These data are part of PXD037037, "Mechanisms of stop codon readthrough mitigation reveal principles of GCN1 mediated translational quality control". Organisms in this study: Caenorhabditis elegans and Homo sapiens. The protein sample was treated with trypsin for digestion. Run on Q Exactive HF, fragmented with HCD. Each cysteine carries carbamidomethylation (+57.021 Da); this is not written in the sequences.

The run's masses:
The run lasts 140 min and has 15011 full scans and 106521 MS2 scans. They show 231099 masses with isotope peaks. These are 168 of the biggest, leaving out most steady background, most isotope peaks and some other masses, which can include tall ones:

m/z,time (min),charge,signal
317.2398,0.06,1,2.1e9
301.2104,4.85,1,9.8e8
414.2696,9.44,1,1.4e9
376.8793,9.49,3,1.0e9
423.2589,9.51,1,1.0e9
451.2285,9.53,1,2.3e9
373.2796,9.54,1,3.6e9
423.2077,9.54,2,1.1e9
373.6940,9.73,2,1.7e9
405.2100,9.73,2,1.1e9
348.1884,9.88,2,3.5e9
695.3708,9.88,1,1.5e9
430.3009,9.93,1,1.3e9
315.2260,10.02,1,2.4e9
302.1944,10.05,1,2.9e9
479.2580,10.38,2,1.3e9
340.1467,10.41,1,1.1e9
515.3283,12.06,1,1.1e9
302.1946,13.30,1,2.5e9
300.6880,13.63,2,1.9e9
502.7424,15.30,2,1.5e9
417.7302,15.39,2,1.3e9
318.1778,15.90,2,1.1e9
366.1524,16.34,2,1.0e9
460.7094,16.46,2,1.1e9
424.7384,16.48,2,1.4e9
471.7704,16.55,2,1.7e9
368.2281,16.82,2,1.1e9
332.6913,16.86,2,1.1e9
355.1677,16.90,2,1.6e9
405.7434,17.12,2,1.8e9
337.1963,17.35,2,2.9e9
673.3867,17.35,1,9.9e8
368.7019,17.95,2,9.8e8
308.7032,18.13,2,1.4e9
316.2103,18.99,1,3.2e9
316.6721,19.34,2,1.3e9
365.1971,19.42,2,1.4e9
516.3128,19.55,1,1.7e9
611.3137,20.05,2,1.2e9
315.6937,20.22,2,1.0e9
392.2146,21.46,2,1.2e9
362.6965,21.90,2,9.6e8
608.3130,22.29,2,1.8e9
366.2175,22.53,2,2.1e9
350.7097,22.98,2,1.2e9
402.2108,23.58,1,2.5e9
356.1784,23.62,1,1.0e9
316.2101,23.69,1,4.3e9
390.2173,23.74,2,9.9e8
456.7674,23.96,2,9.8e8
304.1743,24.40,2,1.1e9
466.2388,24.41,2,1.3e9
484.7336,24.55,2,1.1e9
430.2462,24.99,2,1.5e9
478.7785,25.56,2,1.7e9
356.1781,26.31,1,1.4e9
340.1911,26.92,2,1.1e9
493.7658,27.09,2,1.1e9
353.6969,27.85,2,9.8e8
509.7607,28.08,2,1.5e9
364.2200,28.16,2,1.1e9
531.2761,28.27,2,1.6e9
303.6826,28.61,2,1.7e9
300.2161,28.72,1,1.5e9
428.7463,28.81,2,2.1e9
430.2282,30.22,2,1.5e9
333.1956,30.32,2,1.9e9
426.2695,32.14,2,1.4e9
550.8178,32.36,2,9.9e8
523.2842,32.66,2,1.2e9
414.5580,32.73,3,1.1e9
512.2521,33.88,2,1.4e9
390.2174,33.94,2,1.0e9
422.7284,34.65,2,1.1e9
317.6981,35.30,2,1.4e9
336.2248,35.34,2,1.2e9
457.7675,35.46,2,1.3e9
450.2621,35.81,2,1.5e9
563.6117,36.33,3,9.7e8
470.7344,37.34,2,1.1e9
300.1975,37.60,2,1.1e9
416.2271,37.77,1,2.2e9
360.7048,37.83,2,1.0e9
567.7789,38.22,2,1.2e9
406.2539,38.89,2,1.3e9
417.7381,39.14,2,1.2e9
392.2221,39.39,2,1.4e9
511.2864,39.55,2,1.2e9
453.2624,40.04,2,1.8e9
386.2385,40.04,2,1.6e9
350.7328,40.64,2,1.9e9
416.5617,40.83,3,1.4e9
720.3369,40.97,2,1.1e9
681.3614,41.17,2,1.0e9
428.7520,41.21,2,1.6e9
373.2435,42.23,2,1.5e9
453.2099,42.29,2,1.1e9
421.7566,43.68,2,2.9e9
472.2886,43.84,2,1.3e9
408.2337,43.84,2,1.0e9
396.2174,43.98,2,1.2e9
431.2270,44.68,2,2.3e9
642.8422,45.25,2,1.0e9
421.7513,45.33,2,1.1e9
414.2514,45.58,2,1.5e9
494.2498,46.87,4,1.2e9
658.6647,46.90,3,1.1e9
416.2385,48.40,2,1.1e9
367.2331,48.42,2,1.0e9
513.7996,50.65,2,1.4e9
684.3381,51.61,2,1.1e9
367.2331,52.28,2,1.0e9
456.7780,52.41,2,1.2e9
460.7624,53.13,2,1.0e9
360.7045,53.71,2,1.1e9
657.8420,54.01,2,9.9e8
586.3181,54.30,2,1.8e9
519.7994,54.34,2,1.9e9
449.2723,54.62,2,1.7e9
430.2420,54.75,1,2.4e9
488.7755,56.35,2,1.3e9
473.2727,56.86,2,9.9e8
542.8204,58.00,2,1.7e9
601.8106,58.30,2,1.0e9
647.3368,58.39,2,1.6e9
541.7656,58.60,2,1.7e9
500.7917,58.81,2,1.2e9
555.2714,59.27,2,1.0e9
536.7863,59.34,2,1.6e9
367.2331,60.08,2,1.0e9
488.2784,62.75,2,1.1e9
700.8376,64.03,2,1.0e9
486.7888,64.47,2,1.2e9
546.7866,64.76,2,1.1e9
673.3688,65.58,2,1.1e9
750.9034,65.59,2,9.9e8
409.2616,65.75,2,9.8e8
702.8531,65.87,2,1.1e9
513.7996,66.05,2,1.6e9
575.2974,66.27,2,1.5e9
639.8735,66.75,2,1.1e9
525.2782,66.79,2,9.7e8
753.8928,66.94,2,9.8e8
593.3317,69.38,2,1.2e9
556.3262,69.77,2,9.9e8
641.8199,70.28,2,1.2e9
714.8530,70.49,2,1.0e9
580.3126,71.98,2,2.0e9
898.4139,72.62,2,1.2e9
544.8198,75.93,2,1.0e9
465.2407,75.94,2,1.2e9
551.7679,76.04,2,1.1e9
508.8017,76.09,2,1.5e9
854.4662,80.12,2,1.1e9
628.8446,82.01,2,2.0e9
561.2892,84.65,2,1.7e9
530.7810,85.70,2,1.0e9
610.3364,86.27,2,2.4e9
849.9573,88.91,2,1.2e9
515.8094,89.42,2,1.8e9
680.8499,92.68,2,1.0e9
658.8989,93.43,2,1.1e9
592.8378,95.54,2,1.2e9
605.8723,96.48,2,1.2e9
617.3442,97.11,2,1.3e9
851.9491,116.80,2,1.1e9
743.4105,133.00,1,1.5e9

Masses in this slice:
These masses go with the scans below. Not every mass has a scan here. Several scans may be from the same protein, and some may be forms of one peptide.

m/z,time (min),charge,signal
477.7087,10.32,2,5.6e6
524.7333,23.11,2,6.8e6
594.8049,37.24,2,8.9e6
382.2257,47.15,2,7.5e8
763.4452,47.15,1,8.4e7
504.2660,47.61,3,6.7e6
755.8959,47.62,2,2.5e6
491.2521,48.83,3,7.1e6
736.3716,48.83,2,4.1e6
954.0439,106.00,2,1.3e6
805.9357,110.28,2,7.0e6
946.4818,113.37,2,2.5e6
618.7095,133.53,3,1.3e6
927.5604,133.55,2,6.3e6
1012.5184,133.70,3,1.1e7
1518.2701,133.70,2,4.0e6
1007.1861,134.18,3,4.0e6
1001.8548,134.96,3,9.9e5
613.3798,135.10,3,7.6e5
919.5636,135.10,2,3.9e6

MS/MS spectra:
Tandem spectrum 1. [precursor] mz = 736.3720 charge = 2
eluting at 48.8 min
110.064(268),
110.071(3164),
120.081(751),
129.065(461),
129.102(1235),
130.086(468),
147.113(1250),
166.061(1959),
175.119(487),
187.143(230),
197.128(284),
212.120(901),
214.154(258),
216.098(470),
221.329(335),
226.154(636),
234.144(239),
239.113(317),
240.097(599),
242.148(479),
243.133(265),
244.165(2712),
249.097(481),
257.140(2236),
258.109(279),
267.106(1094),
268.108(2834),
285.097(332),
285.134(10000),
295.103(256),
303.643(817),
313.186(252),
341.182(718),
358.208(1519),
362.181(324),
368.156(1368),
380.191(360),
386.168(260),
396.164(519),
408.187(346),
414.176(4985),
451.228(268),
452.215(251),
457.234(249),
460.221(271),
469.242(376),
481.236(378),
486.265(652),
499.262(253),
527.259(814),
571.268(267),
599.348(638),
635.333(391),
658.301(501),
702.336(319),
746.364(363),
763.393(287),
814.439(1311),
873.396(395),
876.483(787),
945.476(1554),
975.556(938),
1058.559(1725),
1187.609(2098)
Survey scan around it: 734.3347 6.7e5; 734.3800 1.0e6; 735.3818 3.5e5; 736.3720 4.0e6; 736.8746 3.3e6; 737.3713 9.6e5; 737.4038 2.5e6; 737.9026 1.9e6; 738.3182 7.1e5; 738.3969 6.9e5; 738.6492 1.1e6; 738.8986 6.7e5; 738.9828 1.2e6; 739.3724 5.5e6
Fragment ions:
147.113  y1 +K
244.165  y2 +P
358.208  y3 +N
486.265  y4 +Q
599.348  y5 +L
814.439  y7 +SQ
945.476  y8 +M
1058.559  y9 +L
1187.609  y10 +E
285.134  b2 +FH
414.176  b3 +E
527.259  b4 +L
658.301  b5 +M
873.396  b7 +SQ
129.102  y1-H2O
130.086  y1-NH3
226.154  y2-H2O
341.182  y3-NH3
469.242  y4-NH3
396.164  b3-H2O
257.140  a2
499.262  a4
214.154  int(QL-CO)
216.098  int(SQ)
239.113  int(HE-CO)
242.148  int(QL)
243.133  int(EL)
249.097  int(HE-H2O)
267.106  int(HE)
362.181  int(HEL-H2O)
380.191  int(HEL)
460.221  int(LMSQ)
110.071  Imm-H
120.081  Imm-F
Proposed sequence: FHELMSQLQNPK (prob. 99%)
From: GTP-binding protein 10 (GTPBP10, A4D1E9, Homo sapiens)

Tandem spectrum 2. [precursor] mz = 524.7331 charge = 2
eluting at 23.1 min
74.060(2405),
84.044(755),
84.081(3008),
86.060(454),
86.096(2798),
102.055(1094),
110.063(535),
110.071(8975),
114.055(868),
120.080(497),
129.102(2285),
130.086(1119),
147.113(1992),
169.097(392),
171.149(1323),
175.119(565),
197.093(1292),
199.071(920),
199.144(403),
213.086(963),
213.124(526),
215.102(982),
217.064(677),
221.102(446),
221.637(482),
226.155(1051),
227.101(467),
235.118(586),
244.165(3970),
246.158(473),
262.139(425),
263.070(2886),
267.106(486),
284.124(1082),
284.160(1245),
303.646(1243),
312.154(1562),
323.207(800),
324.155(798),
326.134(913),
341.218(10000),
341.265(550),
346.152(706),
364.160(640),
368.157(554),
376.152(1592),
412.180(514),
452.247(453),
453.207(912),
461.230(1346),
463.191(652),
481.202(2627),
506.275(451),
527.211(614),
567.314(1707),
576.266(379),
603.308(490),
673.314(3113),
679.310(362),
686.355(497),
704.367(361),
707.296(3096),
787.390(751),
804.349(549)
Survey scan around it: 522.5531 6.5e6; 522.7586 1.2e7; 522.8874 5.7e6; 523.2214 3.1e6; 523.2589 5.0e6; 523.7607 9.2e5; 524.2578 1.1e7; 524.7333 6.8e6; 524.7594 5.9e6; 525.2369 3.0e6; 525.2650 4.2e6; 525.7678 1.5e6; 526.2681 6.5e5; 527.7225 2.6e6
Fragment ions:
147.113  y1 +K
262.139  y2 +D
461.230  y4 +AQ
576.266  y5 +D
673.314  y6 +P
263.070  b2 +M(+15.99)D
376.152  b3 +L
129.102  y1-H2O
130.086  y1-NH3
199.071  b2-CH4SO
312.154  b3-CH4SO
84.044  Imm-Q-NH3
84.081  Imm-K-NH3
86.096  Imm-L/I
Proposed sequence: M(+15.99)DLPDAQDK (prob. 99%)
From: GTP-binding protein 10 (GTPBP10, A4D1E9, Homo sapiens)

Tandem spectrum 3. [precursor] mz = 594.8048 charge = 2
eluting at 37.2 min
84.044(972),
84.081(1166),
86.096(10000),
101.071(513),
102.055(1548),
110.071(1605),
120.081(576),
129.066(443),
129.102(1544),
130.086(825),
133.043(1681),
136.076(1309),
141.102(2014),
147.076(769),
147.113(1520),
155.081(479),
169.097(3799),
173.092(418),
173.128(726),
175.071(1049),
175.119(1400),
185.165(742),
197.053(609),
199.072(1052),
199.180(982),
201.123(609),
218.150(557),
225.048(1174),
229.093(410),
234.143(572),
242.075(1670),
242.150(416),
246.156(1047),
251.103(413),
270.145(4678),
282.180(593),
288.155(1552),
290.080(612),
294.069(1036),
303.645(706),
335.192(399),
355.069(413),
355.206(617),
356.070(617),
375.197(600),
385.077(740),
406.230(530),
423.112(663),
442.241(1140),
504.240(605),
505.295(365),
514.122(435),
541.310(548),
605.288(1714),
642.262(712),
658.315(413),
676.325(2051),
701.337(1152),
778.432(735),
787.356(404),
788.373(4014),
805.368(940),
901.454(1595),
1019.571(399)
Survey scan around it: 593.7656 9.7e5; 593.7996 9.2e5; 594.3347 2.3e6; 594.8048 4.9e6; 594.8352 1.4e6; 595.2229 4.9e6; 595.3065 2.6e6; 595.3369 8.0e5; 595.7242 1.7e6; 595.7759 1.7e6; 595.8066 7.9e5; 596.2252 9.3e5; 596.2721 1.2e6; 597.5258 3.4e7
Fragment ions:
147.113  y1 +K
218.150  y2 +A
355.206  y3 +H
442.241  y4 +S
541.310  y5 +V
701.337  y6 +C
788.373  y7 +S
901.454  y8 +L
175.071  b2 +SS
288.155  b3 +L
129.102  y1-H2O
130.086  y1-NH3
201.123  y2-NH3
270.145  b3-H2O
147.076  a2
84.081  Imm-K-NH3
86.096  Imm-L/I
110.071  Imm-H
133.043  Imm-C(cam)
Proposed sequence: SSLLSCVSHAK (prob. 99%)
From: GTP-binding protein 10 (GTPBP10, A4D1E9, Homo sapiens)

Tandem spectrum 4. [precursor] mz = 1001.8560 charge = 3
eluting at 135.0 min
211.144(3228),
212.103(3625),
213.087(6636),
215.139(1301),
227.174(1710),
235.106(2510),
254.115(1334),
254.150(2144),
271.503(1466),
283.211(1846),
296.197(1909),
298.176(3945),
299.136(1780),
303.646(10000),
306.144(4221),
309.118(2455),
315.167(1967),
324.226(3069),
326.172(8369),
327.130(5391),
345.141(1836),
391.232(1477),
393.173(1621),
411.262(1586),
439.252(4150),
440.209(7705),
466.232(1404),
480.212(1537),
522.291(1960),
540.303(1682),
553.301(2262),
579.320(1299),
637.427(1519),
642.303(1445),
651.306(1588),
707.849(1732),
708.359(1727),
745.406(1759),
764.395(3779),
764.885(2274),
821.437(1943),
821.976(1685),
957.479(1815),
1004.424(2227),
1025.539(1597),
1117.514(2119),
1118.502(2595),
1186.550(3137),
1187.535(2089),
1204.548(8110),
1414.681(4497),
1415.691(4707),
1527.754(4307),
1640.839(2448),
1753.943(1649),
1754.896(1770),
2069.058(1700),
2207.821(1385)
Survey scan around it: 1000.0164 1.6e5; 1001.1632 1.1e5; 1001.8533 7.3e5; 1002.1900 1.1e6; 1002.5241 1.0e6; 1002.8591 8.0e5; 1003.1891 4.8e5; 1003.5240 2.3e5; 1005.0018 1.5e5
Fragment ions:
345.141  b3 +ENT
1004.424  b8
1117.514  b9 +L
1204.548  b10 +S
651.306  b11^2 +P
1414.681  b12 +I
707.849  b12^2
1527.754  b13 +L
764.395  b13^2
1640.839  b14 +L
1753.943  b15 +L
480.212  y5-H2O
327.130  b3-H2O
440.209  b4-H2O
1186.550  b10-H2O
1187.535  b10-NH3
642.303  b11-H2O^2
1025.539  b18-H2O^2
298.176  int(LSP)
306.144  int(TGF)
315.167  int(SLN)
324.226  int(PIL)
326.172  int(PDI)
411.262  int(LSPI)
439.252  int(PDII)
540.303  int(PDIIT)
637.427  int(PILLLS)
1415.691  b12 13C
Proposed sequence: ENTLMFMHLSPILLLSLNPDIITGFSS (prob. 90%)
From: NADH-ubiquinone oxidoreductase chain 4 (MT-ND4, P03905, Homo sapiens)

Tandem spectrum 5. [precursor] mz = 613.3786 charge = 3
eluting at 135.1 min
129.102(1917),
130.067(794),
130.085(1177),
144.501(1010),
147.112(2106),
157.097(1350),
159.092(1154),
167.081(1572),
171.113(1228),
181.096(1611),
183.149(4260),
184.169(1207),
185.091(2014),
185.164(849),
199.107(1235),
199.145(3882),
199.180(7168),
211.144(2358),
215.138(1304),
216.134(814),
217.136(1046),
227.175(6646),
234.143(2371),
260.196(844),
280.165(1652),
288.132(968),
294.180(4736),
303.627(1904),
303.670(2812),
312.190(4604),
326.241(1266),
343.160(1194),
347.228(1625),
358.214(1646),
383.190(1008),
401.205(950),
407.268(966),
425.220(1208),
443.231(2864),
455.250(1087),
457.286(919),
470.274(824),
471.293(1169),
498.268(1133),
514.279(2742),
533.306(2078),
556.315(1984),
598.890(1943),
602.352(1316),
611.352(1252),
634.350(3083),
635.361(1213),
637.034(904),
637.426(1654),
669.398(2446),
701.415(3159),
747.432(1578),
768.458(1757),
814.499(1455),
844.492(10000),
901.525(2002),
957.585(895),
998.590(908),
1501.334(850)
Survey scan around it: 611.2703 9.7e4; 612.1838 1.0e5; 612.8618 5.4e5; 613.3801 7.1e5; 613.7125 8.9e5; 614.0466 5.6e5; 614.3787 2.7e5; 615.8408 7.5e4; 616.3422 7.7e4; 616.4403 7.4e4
Fragment ions:
147.112  y1 +K
234.143  y2 +S
347.228  y3 +L
533.306  y4 +W
634.350  y5 +T
747.432  y6 +L
844.492  y7 +P
957.585  y8 +L
227.175  b2 +LI
326.241  b3 +V
637.426  b6 +PTI
768.458  b7 +M
129.102  y1-H2O
130.085  y1-NH3
216.134  y2-H2O
199.180  a2
294.180  int(PTI-H2O)
312.190  int(PTI)
358.214  int(IML)
443.231  int(PTIM)
498.268  int(PLTW)
556.315  int(PTIML)
611.352  int(PLTWL)
669.398  int(PTIMLL)
159.092  Imm-W
Proposed sequence: LIVPTIMLLPLTWLSK (prob. 99%)
From: NADH-ubiquinone oxidoreductase chain 4 (MT-ND4, P03905, Homo sapiens)

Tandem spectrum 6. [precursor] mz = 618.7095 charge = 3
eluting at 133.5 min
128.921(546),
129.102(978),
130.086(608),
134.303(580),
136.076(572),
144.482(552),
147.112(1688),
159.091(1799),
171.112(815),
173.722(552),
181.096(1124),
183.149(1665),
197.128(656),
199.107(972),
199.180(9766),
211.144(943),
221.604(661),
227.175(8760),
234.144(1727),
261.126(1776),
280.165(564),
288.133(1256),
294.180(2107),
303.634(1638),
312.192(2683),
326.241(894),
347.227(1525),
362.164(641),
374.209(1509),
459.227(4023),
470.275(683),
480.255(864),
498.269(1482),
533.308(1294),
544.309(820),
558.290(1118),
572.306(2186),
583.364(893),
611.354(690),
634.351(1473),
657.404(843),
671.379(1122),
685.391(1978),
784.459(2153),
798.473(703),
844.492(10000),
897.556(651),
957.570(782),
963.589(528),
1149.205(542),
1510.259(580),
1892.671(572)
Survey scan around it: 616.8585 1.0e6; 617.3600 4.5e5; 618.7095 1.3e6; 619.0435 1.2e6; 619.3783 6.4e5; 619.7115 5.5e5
Compared with scan 5, this peptide measures about 15.99 Da heavier. Recurring here: that scan's b3, y1, y2, y3, y4, y5, y7 and y8. Shifted by that mass: scan 5's b7 to 784.459.
Fragment ions:
147.112  y1 +K
234.144  y2 +S
347.227  y3 +L
533.308  y4 +W
634.351  y5 +T
844.492  y7 +PL
957.570  y8 +L
227.175  b2 +LI
326.241  b3 +V
784.459  b7
897.556  b8 +L
129.102  y1-H2O
130.086  y1-NH3
199.180  a2
171.112  int(PT-CO)
181.096  int(PT-H2O)
183.149  int(LP-CO)
197.128  int(VP)
199.107  int(PT)
211.144  int(LP)
261.126  int(IM(+15.99))
288.133  int(TW)
294.180  int(PTI-H2O)
312.192  int(PTI)
374.209  int(IM(+15.99)L)
459.227  int(PTIM(+15.99))
498.269  int(PLTW)
572.306  int(PTIM(+15.99)L)
611.354  int(PLTWL)
685.391  int(PTIM(+15.99)LL)
159.091  Imm-W
Proposed sequence: LIVPTIM(+15.99)LLPLTWLSK (prob. 99%)
From: NADH-ubiquinone oxidoreductase chain 4 (MT-ND4, P03905, Homo sapiens)

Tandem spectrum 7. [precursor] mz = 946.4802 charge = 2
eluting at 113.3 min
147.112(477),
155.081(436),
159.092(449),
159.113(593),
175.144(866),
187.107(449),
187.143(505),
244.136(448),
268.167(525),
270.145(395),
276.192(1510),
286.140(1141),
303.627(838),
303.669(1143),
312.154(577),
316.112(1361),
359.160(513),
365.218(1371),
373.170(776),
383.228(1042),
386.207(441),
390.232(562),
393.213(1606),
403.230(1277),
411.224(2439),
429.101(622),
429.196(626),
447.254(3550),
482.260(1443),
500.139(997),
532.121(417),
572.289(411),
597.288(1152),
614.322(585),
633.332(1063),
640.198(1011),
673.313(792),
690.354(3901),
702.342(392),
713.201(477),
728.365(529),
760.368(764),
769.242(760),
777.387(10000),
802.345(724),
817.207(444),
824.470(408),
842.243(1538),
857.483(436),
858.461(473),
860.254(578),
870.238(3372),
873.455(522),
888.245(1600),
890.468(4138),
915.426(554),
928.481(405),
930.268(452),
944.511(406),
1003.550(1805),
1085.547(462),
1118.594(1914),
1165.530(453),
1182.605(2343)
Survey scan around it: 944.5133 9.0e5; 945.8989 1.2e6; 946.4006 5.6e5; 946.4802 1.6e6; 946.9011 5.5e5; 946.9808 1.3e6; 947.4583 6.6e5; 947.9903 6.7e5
Fragment ions:
147.112  y1 +K
673.313  y6
802.345  y7 +E
915.426  y8 +I
1085.547  y10 +GL
1182.605  y11 +P
312.154  b3 +(-17.03)-QIS
411.224  b4 +V
482.260  b5 +A
597.288  b6 +D
1118.594  y11-CH4SO
393.213  b4-H2O
383.228  a4
Proposed sequence: (-17.03)-QISVADLPGLIEGAHM(+15.99)NK (prob. 99%)
From: GTP-binding protein 10 (GTPBP10, A4D1E9, Homo sapiens)

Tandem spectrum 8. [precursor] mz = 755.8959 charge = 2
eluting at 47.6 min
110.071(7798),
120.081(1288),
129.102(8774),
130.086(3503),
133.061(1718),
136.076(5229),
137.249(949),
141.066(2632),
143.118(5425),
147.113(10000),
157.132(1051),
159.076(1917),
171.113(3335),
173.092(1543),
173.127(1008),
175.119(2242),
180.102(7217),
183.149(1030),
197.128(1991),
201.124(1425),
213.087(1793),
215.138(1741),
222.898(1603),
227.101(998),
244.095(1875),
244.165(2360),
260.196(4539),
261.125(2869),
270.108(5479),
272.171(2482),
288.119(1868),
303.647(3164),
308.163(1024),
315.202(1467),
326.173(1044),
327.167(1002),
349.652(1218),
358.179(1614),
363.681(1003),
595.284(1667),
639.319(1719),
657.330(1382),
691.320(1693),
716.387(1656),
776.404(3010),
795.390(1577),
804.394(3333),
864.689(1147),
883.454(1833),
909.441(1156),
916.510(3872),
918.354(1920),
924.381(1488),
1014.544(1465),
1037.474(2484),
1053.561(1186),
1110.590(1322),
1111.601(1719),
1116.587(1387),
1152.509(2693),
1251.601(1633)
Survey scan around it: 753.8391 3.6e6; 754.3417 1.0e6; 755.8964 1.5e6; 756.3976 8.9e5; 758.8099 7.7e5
Fragment ions:
147.113  y1 +K
260.196  y2 +L
716.387  y6
916.510  y8 +SL
1053.561  y9 +H
1110.590  y10 +G
159.076  b2 +AS
288.119  b3 +E
595.284  b6 +LGH
795.390  b8 +SL
909.441  b9 +N
1152.509  b11 +EN
1251.601  b12 +V
129.102  y1-H2O
130.086  y1-NH3
141.066  b2-H2O
270.108  b3-H2O
110.071  Imm-H
1111.601  y10 13C
Proposed sequence: ASELGHSLNENVLK (prob. 99%)
From: ADP-ribosylation factor GTPase-activating protein 1 (ARFGAP1, Q8N6T3, Homo sapiens)

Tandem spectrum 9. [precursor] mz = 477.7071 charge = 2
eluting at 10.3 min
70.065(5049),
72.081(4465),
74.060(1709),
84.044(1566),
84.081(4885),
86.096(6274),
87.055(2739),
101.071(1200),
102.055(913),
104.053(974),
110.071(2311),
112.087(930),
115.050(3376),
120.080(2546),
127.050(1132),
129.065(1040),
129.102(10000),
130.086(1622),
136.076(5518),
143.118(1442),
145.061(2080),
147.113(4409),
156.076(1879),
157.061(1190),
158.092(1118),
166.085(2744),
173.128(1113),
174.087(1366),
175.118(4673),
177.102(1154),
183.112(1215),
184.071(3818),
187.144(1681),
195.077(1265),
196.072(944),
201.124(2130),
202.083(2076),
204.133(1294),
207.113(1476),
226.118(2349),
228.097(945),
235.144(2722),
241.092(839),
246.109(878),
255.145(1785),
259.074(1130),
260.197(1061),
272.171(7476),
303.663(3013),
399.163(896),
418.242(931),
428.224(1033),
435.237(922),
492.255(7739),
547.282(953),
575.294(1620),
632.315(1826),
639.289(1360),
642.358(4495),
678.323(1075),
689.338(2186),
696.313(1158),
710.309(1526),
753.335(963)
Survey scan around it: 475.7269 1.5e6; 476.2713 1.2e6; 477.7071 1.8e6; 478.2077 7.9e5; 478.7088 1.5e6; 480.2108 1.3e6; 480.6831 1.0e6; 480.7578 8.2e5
Fragment ions:
175.118  y1 +R
272.171  y2 +P
435.237  y3 +Y
492.255  y4 +G
639.289  y5 +M(+15.99)
696.313  y6 +G
753.335  y7 +G
115.050  b2 +GG
202.083  b3 +S
158.092  y1-NH3
255.145  y2-NH3
575.294  y5-CH4SO
632.315  y6-CH4SO
689.338  y7-CH4SO
184.071  b3-H2O
241.092  b4-H2O
399.163  b6-CH4SO
87.055  a2
174.087  a3
70.065  Imm-P
104.053  Imm-M
112.087  Imm-R-NH3
136.076  Imm-Y
Proposed sequence: GGSGGM(+15.99)GYPR (prob. 99%)
From: GTP-binding protein 10 (GTPBP10, A4D1E9, Homo sapiens)

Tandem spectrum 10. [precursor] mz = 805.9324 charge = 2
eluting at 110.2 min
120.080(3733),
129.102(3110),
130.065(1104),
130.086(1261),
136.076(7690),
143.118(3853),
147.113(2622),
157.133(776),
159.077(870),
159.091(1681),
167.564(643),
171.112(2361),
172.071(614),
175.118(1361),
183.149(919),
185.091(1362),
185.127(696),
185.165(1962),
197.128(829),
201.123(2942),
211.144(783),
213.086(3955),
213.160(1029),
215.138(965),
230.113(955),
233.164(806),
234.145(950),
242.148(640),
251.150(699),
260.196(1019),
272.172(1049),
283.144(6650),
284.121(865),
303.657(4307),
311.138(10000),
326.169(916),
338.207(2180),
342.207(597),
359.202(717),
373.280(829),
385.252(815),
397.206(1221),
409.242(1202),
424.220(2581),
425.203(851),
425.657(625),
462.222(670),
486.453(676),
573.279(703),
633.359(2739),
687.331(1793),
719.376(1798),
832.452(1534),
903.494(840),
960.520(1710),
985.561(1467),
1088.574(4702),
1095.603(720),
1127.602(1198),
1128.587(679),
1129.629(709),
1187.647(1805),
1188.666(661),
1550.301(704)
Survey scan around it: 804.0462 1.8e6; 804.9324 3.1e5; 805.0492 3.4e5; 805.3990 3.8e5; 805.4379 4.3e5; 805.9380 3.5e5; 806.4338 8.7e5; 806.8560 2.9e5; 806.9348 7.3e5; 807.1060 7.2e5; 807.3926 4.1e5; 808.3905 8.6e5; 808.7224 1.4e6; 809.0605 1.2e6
Fragment ions:
147.113  y1 +K
260.196  y2 +L
373.280  y3 +L
719.376  y6 +GCE
832.452  y7 +I
903.494  y8 +A
960.520  y9 +G
1088.574  y11 +GA
1187.647  y12 +V
311.138  b2 +YF
424.220  b3 +L
129.102  y1-H2O
130.086  y1-NH3
283.144  a2
143.118  int(IG-CO)
157.133  int(AI-CO)
171.112  int(IG)
185.127  int(AI)
185.165  int(LV-CO)
213.160  int(LV)
242.148  int(GAI)
120.080  Imm-F
136.076  Imm-Y
Proposed sequence: YFLVGAGAIGCELLK (prob. 99%)
From: Ubiquitin-like modifier-activating enzyme 1 (UBA1, P22314, Homo sapiens)

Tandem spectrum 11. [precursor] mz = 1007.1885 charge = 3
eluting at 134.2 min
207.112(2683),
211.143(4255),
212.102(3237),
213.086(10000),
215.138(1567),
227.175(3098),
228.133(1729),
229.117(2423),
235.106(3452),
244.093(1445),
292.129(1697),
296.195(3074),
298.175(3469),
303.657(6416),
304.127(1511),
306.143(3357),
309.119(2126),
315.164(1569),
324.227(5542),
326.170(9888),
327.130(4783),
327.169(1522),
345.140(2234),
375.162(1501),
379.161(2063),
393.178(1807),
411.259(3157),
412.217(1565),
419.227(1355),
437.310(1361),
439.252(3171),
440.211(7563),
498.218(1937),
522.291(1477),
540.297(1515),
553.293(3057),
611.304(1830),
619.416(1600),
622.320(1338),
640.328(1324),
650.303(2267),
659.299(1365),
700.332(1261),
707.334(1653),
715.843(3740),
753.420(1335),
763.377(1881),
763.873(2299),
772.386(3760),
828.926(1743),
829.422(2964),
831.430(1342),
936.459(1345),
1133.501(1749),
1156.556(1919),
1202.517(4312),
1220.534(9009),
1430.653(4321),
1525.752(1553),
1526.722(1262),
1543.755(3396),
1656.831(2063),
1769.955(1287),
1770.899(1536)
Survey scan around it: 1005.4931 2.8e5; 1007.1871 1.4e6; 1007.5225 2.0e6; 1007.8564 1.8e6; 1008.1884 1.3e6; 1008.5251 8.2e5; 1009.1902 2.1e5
Against scan 4, the neutral mass is about 16.00 Da heavier. The peaks in common include scan 4's b3. Moved by the same mass, divided by the ion's charge: scan 4's b9 to 1133.501, b10 to 1220.534, b11^2 to 659.299, b12 to 1430.653, b12^2 to 715.843.
Fragment ions:
498.218  y5
611.304  y6 +I
936.459  y9 +PDI
244.093  b2 +EN
345.140  b3 +T
1133.501  b9
1220.534  b10 +S
659.299  b11^2 +P
1430.653  b12 +I
715.843  b12^2
1543.755  b13 +L
772.386  b13^2
1656.831  b14 +L
828.926  b14^2
1769.955  b15 +L
379.161  y4-H2O
327.130  b3-H2O
440.211  b4-H2O
1202.517  b10-H2O
650.303  b11-H2O^2
707.334  b12-NH3^2
1525.752  b13-H2O
1526.722  b13-NH3
763.377  b13-H2O^2
763.873  b13-NH3^2
292.129  int(GFS)
298.175  int(LSP)
306.143  int(TGF)
315.164  int(SLN)
324.227  int(PIL)
326.170  int(PDI)
393.178  int(TGFS)
411.259  int(LSPI)
412.217  int(SLNP)
419.227  int(ITGF)
437.310  int(PILL)
439.252  int(PDII)
540.297  int(PDIIT)
829.422  b14^2 13C
Proposed sequence: ENTLMFM(+15.99)HLSPILLLSLNPDIITGFSS (prob. 60%) / ENTLM(+15.99)FMHLSPILLLSLNPDIITGFSS (prob. 30%)
Localization is not certain.
From: NADH-ubiquinone oxidoreductase chain 4 (MT-ND4, P03905, Homo sapiens)

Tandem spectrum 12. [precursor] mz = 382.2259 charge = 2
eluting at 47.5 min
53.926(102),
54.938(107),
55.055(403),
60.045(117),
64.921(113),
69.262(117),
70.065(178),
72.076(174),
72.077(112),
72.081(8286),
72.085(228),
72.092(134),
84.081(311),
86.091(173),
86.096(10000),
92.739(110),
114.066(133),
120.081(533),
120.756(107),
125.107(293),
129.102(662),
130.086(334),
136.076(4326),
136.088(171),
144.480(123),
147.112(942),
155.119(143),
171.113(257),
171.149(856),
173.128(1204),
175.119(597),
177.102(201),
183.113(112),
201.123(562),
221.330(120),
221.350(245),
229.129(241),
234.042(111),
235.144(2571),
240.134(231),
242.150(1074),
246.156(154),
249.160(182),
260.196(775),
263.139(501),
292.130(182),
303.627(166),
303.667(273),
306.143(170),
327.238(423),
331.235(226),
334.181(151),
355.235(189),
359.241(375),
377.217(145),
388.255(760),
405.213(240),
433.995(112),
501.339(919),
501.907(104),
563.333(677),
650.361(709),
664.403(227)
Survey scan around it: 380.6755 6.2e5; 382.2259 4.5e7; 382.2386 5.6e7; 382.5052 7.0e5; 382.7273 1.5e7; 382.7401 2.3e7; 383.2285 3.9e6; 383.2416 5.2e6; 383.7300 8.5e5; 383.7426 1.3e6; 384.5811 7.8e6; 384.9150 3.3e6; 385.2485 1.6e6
Fragment ions:
175.119  y1 +R
246.156  y2 +A
359.241  y3 +I
650.361  y6 +GAY
171.113  b2 +IG
242.150  b3 +A
405.213  b4 +Y
229.129  y2-NH3
377.217  a4
292.130  int(GAY)
86.096  Imm-L/I
136.076  Imm-Y
Proposed sequence: IGAYIAR (prob. 98%)
From: Glutathione-dependent dehydroascorbate reductase (gsto-3, O17234, Caenorhabditis elegans)

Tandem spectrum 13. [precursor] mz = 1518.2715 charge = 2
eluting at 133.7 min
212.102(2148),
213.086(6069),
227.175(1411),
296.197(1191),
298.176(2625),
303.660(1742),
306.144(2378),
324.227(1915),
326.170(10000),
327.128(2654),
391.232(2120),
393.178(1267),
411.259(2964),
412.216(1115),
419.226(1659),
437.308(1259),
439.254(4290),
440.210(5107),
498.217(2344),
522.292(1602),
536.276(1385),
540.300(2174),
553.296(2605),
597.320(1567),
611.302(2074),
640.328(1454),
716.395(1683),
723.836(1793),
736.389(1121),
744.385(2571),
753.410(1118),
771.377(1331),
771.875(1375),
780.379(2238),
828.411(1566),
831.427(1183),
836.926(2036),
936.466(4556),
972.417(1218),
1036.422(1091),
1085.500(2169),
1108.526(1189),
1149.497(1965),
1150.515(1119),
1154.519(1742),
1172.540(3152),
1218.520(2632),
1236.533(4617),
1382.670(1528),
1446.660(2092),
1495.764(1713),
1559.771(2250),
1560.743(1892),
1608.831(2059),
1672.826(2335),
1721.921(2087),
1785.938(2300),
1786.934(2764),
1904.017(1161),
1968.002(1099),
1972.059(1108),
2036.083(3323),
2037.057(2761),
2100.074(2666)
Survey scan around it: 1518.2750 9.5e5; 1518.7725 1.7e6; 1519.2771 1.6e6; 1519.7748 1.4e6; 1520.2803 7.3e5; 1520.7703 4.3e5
Relative to scan 4, the neutral mass is about 31.98 Da heavier. Shifted by that mass, divided by the ion's charge: that scan's b8 to 1036.422, b9 to 1149.497, b10 to 1236.533, b12 to 1446.660, b13^2 to 780.379.
Fragment ions:
498.217  y5
611.302  y6 +I
936.466  y9 +PDI
1036.422  b8
1149.497  b9 +L
1236.533  b10 +S
1446.660  b12 +PI
1559.771  b13 +L
780.379  b13^2
1672.826  b14 +L
836.926  b14^2
1785.938  b15 +L
2100.074  b18 +SLN
327.128  b3-H2O
440.210  b4-H2O
972.417  b8-CH4SO
1085.500  b9-CH4SO
1172.540  b10-CH4SO
1218.520  b10-H2O
1382.670  b12-CH4SO
1495.764  b13-CH4SO
771.377  b13-H2O^2
771.875  b13-NH3^2
1608.831  b14-CH4SO
828.411  b14-NH3^2
1721.921  b15-CH4SO
1968.002  b17-H2O
2036.083  b18-CH4SO
298.176  int(LSP)
306.144  int(TGF)
324.227  int(PIL)
326.170  int(PDI)
393.178  int(TGFS)
411.259  int(LSPI)
412.216  int(SLNP)
419.226  int(ITGF)
437.308  int(PILL)
439.254  int(PDII)
540.300  int(PDIIT)
597.320  int(PDIITG)
1786.934  b15 13C
Proposed sequence: ENTLM(+15.99)FM(+15.99)HLSPILLLSLNPDIITGFSS (prob. 90%)
From: NADH-ubiquinone oxidoreductase chain 4 (MT-ND4, P03905, Homo sapiens)

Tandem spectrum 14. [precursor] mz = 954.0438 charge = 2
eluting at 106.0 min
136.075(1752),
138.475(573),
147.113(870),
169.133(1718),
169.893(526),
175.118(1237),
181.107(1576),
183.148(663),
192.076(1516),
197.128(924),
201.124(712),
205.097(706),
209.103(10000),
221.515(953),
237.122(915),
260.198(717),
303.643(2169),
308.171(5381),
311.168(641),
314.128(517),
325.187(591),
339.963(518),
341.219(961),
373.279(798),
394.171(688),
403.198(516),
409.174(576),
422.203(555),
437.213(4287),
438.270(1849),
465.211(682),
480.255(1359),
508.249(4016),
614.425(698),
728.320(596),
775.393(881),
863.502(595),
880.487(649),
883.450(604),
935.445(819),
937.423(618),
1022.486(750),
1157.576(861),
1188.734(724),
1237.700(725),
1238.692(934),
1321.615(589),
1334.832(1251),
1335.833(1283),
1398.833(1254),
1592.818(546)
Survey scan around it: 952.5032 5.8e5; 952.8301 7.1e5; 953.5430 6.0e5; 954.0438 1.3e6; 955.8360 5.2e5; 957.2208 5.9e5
Fragment ions:
147.113  y1 +K
260.198  y2 +L
373.279  y3 +L
614.425  y6 +AAV
1398.833  y14
209.103  b2 +AH
308.171  b3 +V
437.213  b4 +E
508.249  b5 +A
880.487  b18^2
1334.832  y14-CH4SO
181.107  a2
480.255  a5
1335.833  y14-CH4SO 13C
Proposed sequence: AHVEAPIAGSM(+15.99)VLAAVLLK as its M+1 isotope (prob. 90%)
From: NADH-ubiquinone oxidoreductase chain 4 (MT-ND4, P03905, Homo sapiens)

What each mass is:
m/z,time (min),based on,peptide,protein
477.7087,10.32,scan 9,GGSGGM(+15.99)GYPR,GTPBP10
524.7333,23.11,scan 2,M(+15.99)DLPDAQDK,GTPBP10
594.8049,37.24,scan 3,SSLLSCVSHAK,GTPBP10
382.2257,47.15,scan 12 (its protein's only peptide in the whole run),IGAYIAR,gsto-3 (rests on one peptide)
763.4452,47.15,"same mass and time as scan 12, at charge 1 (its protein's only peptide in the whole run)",IGAYIAR,gsto-3 (rests on one peptide)
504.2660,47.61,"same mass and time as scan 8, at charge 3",ASELGHSLNENVLK,ARFGAP1
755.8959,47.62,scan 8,ASELGHSLNENVLK,ARFGAP1
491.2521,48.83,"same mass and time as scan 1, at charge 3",FHELMSQLQNPK,GTPBP10
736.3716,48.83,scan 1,FHELMSQLQNPK,GTPBP10
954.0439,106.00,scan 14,AHVEAPIAGSM(+15.99)VLAAVLLK as its M+1 isotope,MT-ND4
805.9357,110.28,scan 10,YFLVGAGAIGCELLK,UBA1
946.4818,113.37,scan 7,(-17.03)-QISVADLPGLIEGAHM(+15.99)NK,GTPBP10
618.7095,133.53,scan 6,LIVPTIM(+15.99)LLPLTWLSK,MT-ND4
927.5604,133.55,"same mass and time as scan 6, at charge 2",LIVPTIM(+15.99)LLPLTWLSK,MT-ND4
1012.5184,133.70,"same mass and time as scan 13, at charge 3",ENTLM(+15.99)FM(+15.99)HLSPILLLSLNPDIITGFSS,MT-ND4
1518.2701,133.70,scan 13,ENTLM(+15.99)FM(+15.99)HLSPILLLSLNPDIITGFSS,MT-ND4
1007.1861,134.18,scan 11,ENTLMFM(+15.99)HLSPILLLSLNPDIITGFSS (site uncertain),MT-ND4
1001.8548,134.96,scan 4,ENTLMFMHLSPILLLSLNPDIITGFSS,MT-ND4
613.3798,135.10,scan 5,LIVPTIMLLPLTWLSK,MT-ND4
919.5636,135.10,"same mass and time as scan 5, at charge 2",LIVPTIMLLPLTWLSK,MT-ND4

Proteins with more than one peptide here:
- Scans 1, 2, 3, 7 and 9: 5 peptides of GTP-binding protein 10 (GTPBP10, A4D1E9, Homo sapiens). These scans cover residues 25-34, 162-172, 197-214 and 280-300 of its 387 residues.
- Scans 4, 5, 6, 11, 13 and 14: 3 peptides of NADH-ubiquinone oxidoreductase chain 4 (MT-ND4, P03905, Homo sapiens). These scans cover residues 4-19, 219-237 and 433-459 of its 459 residues.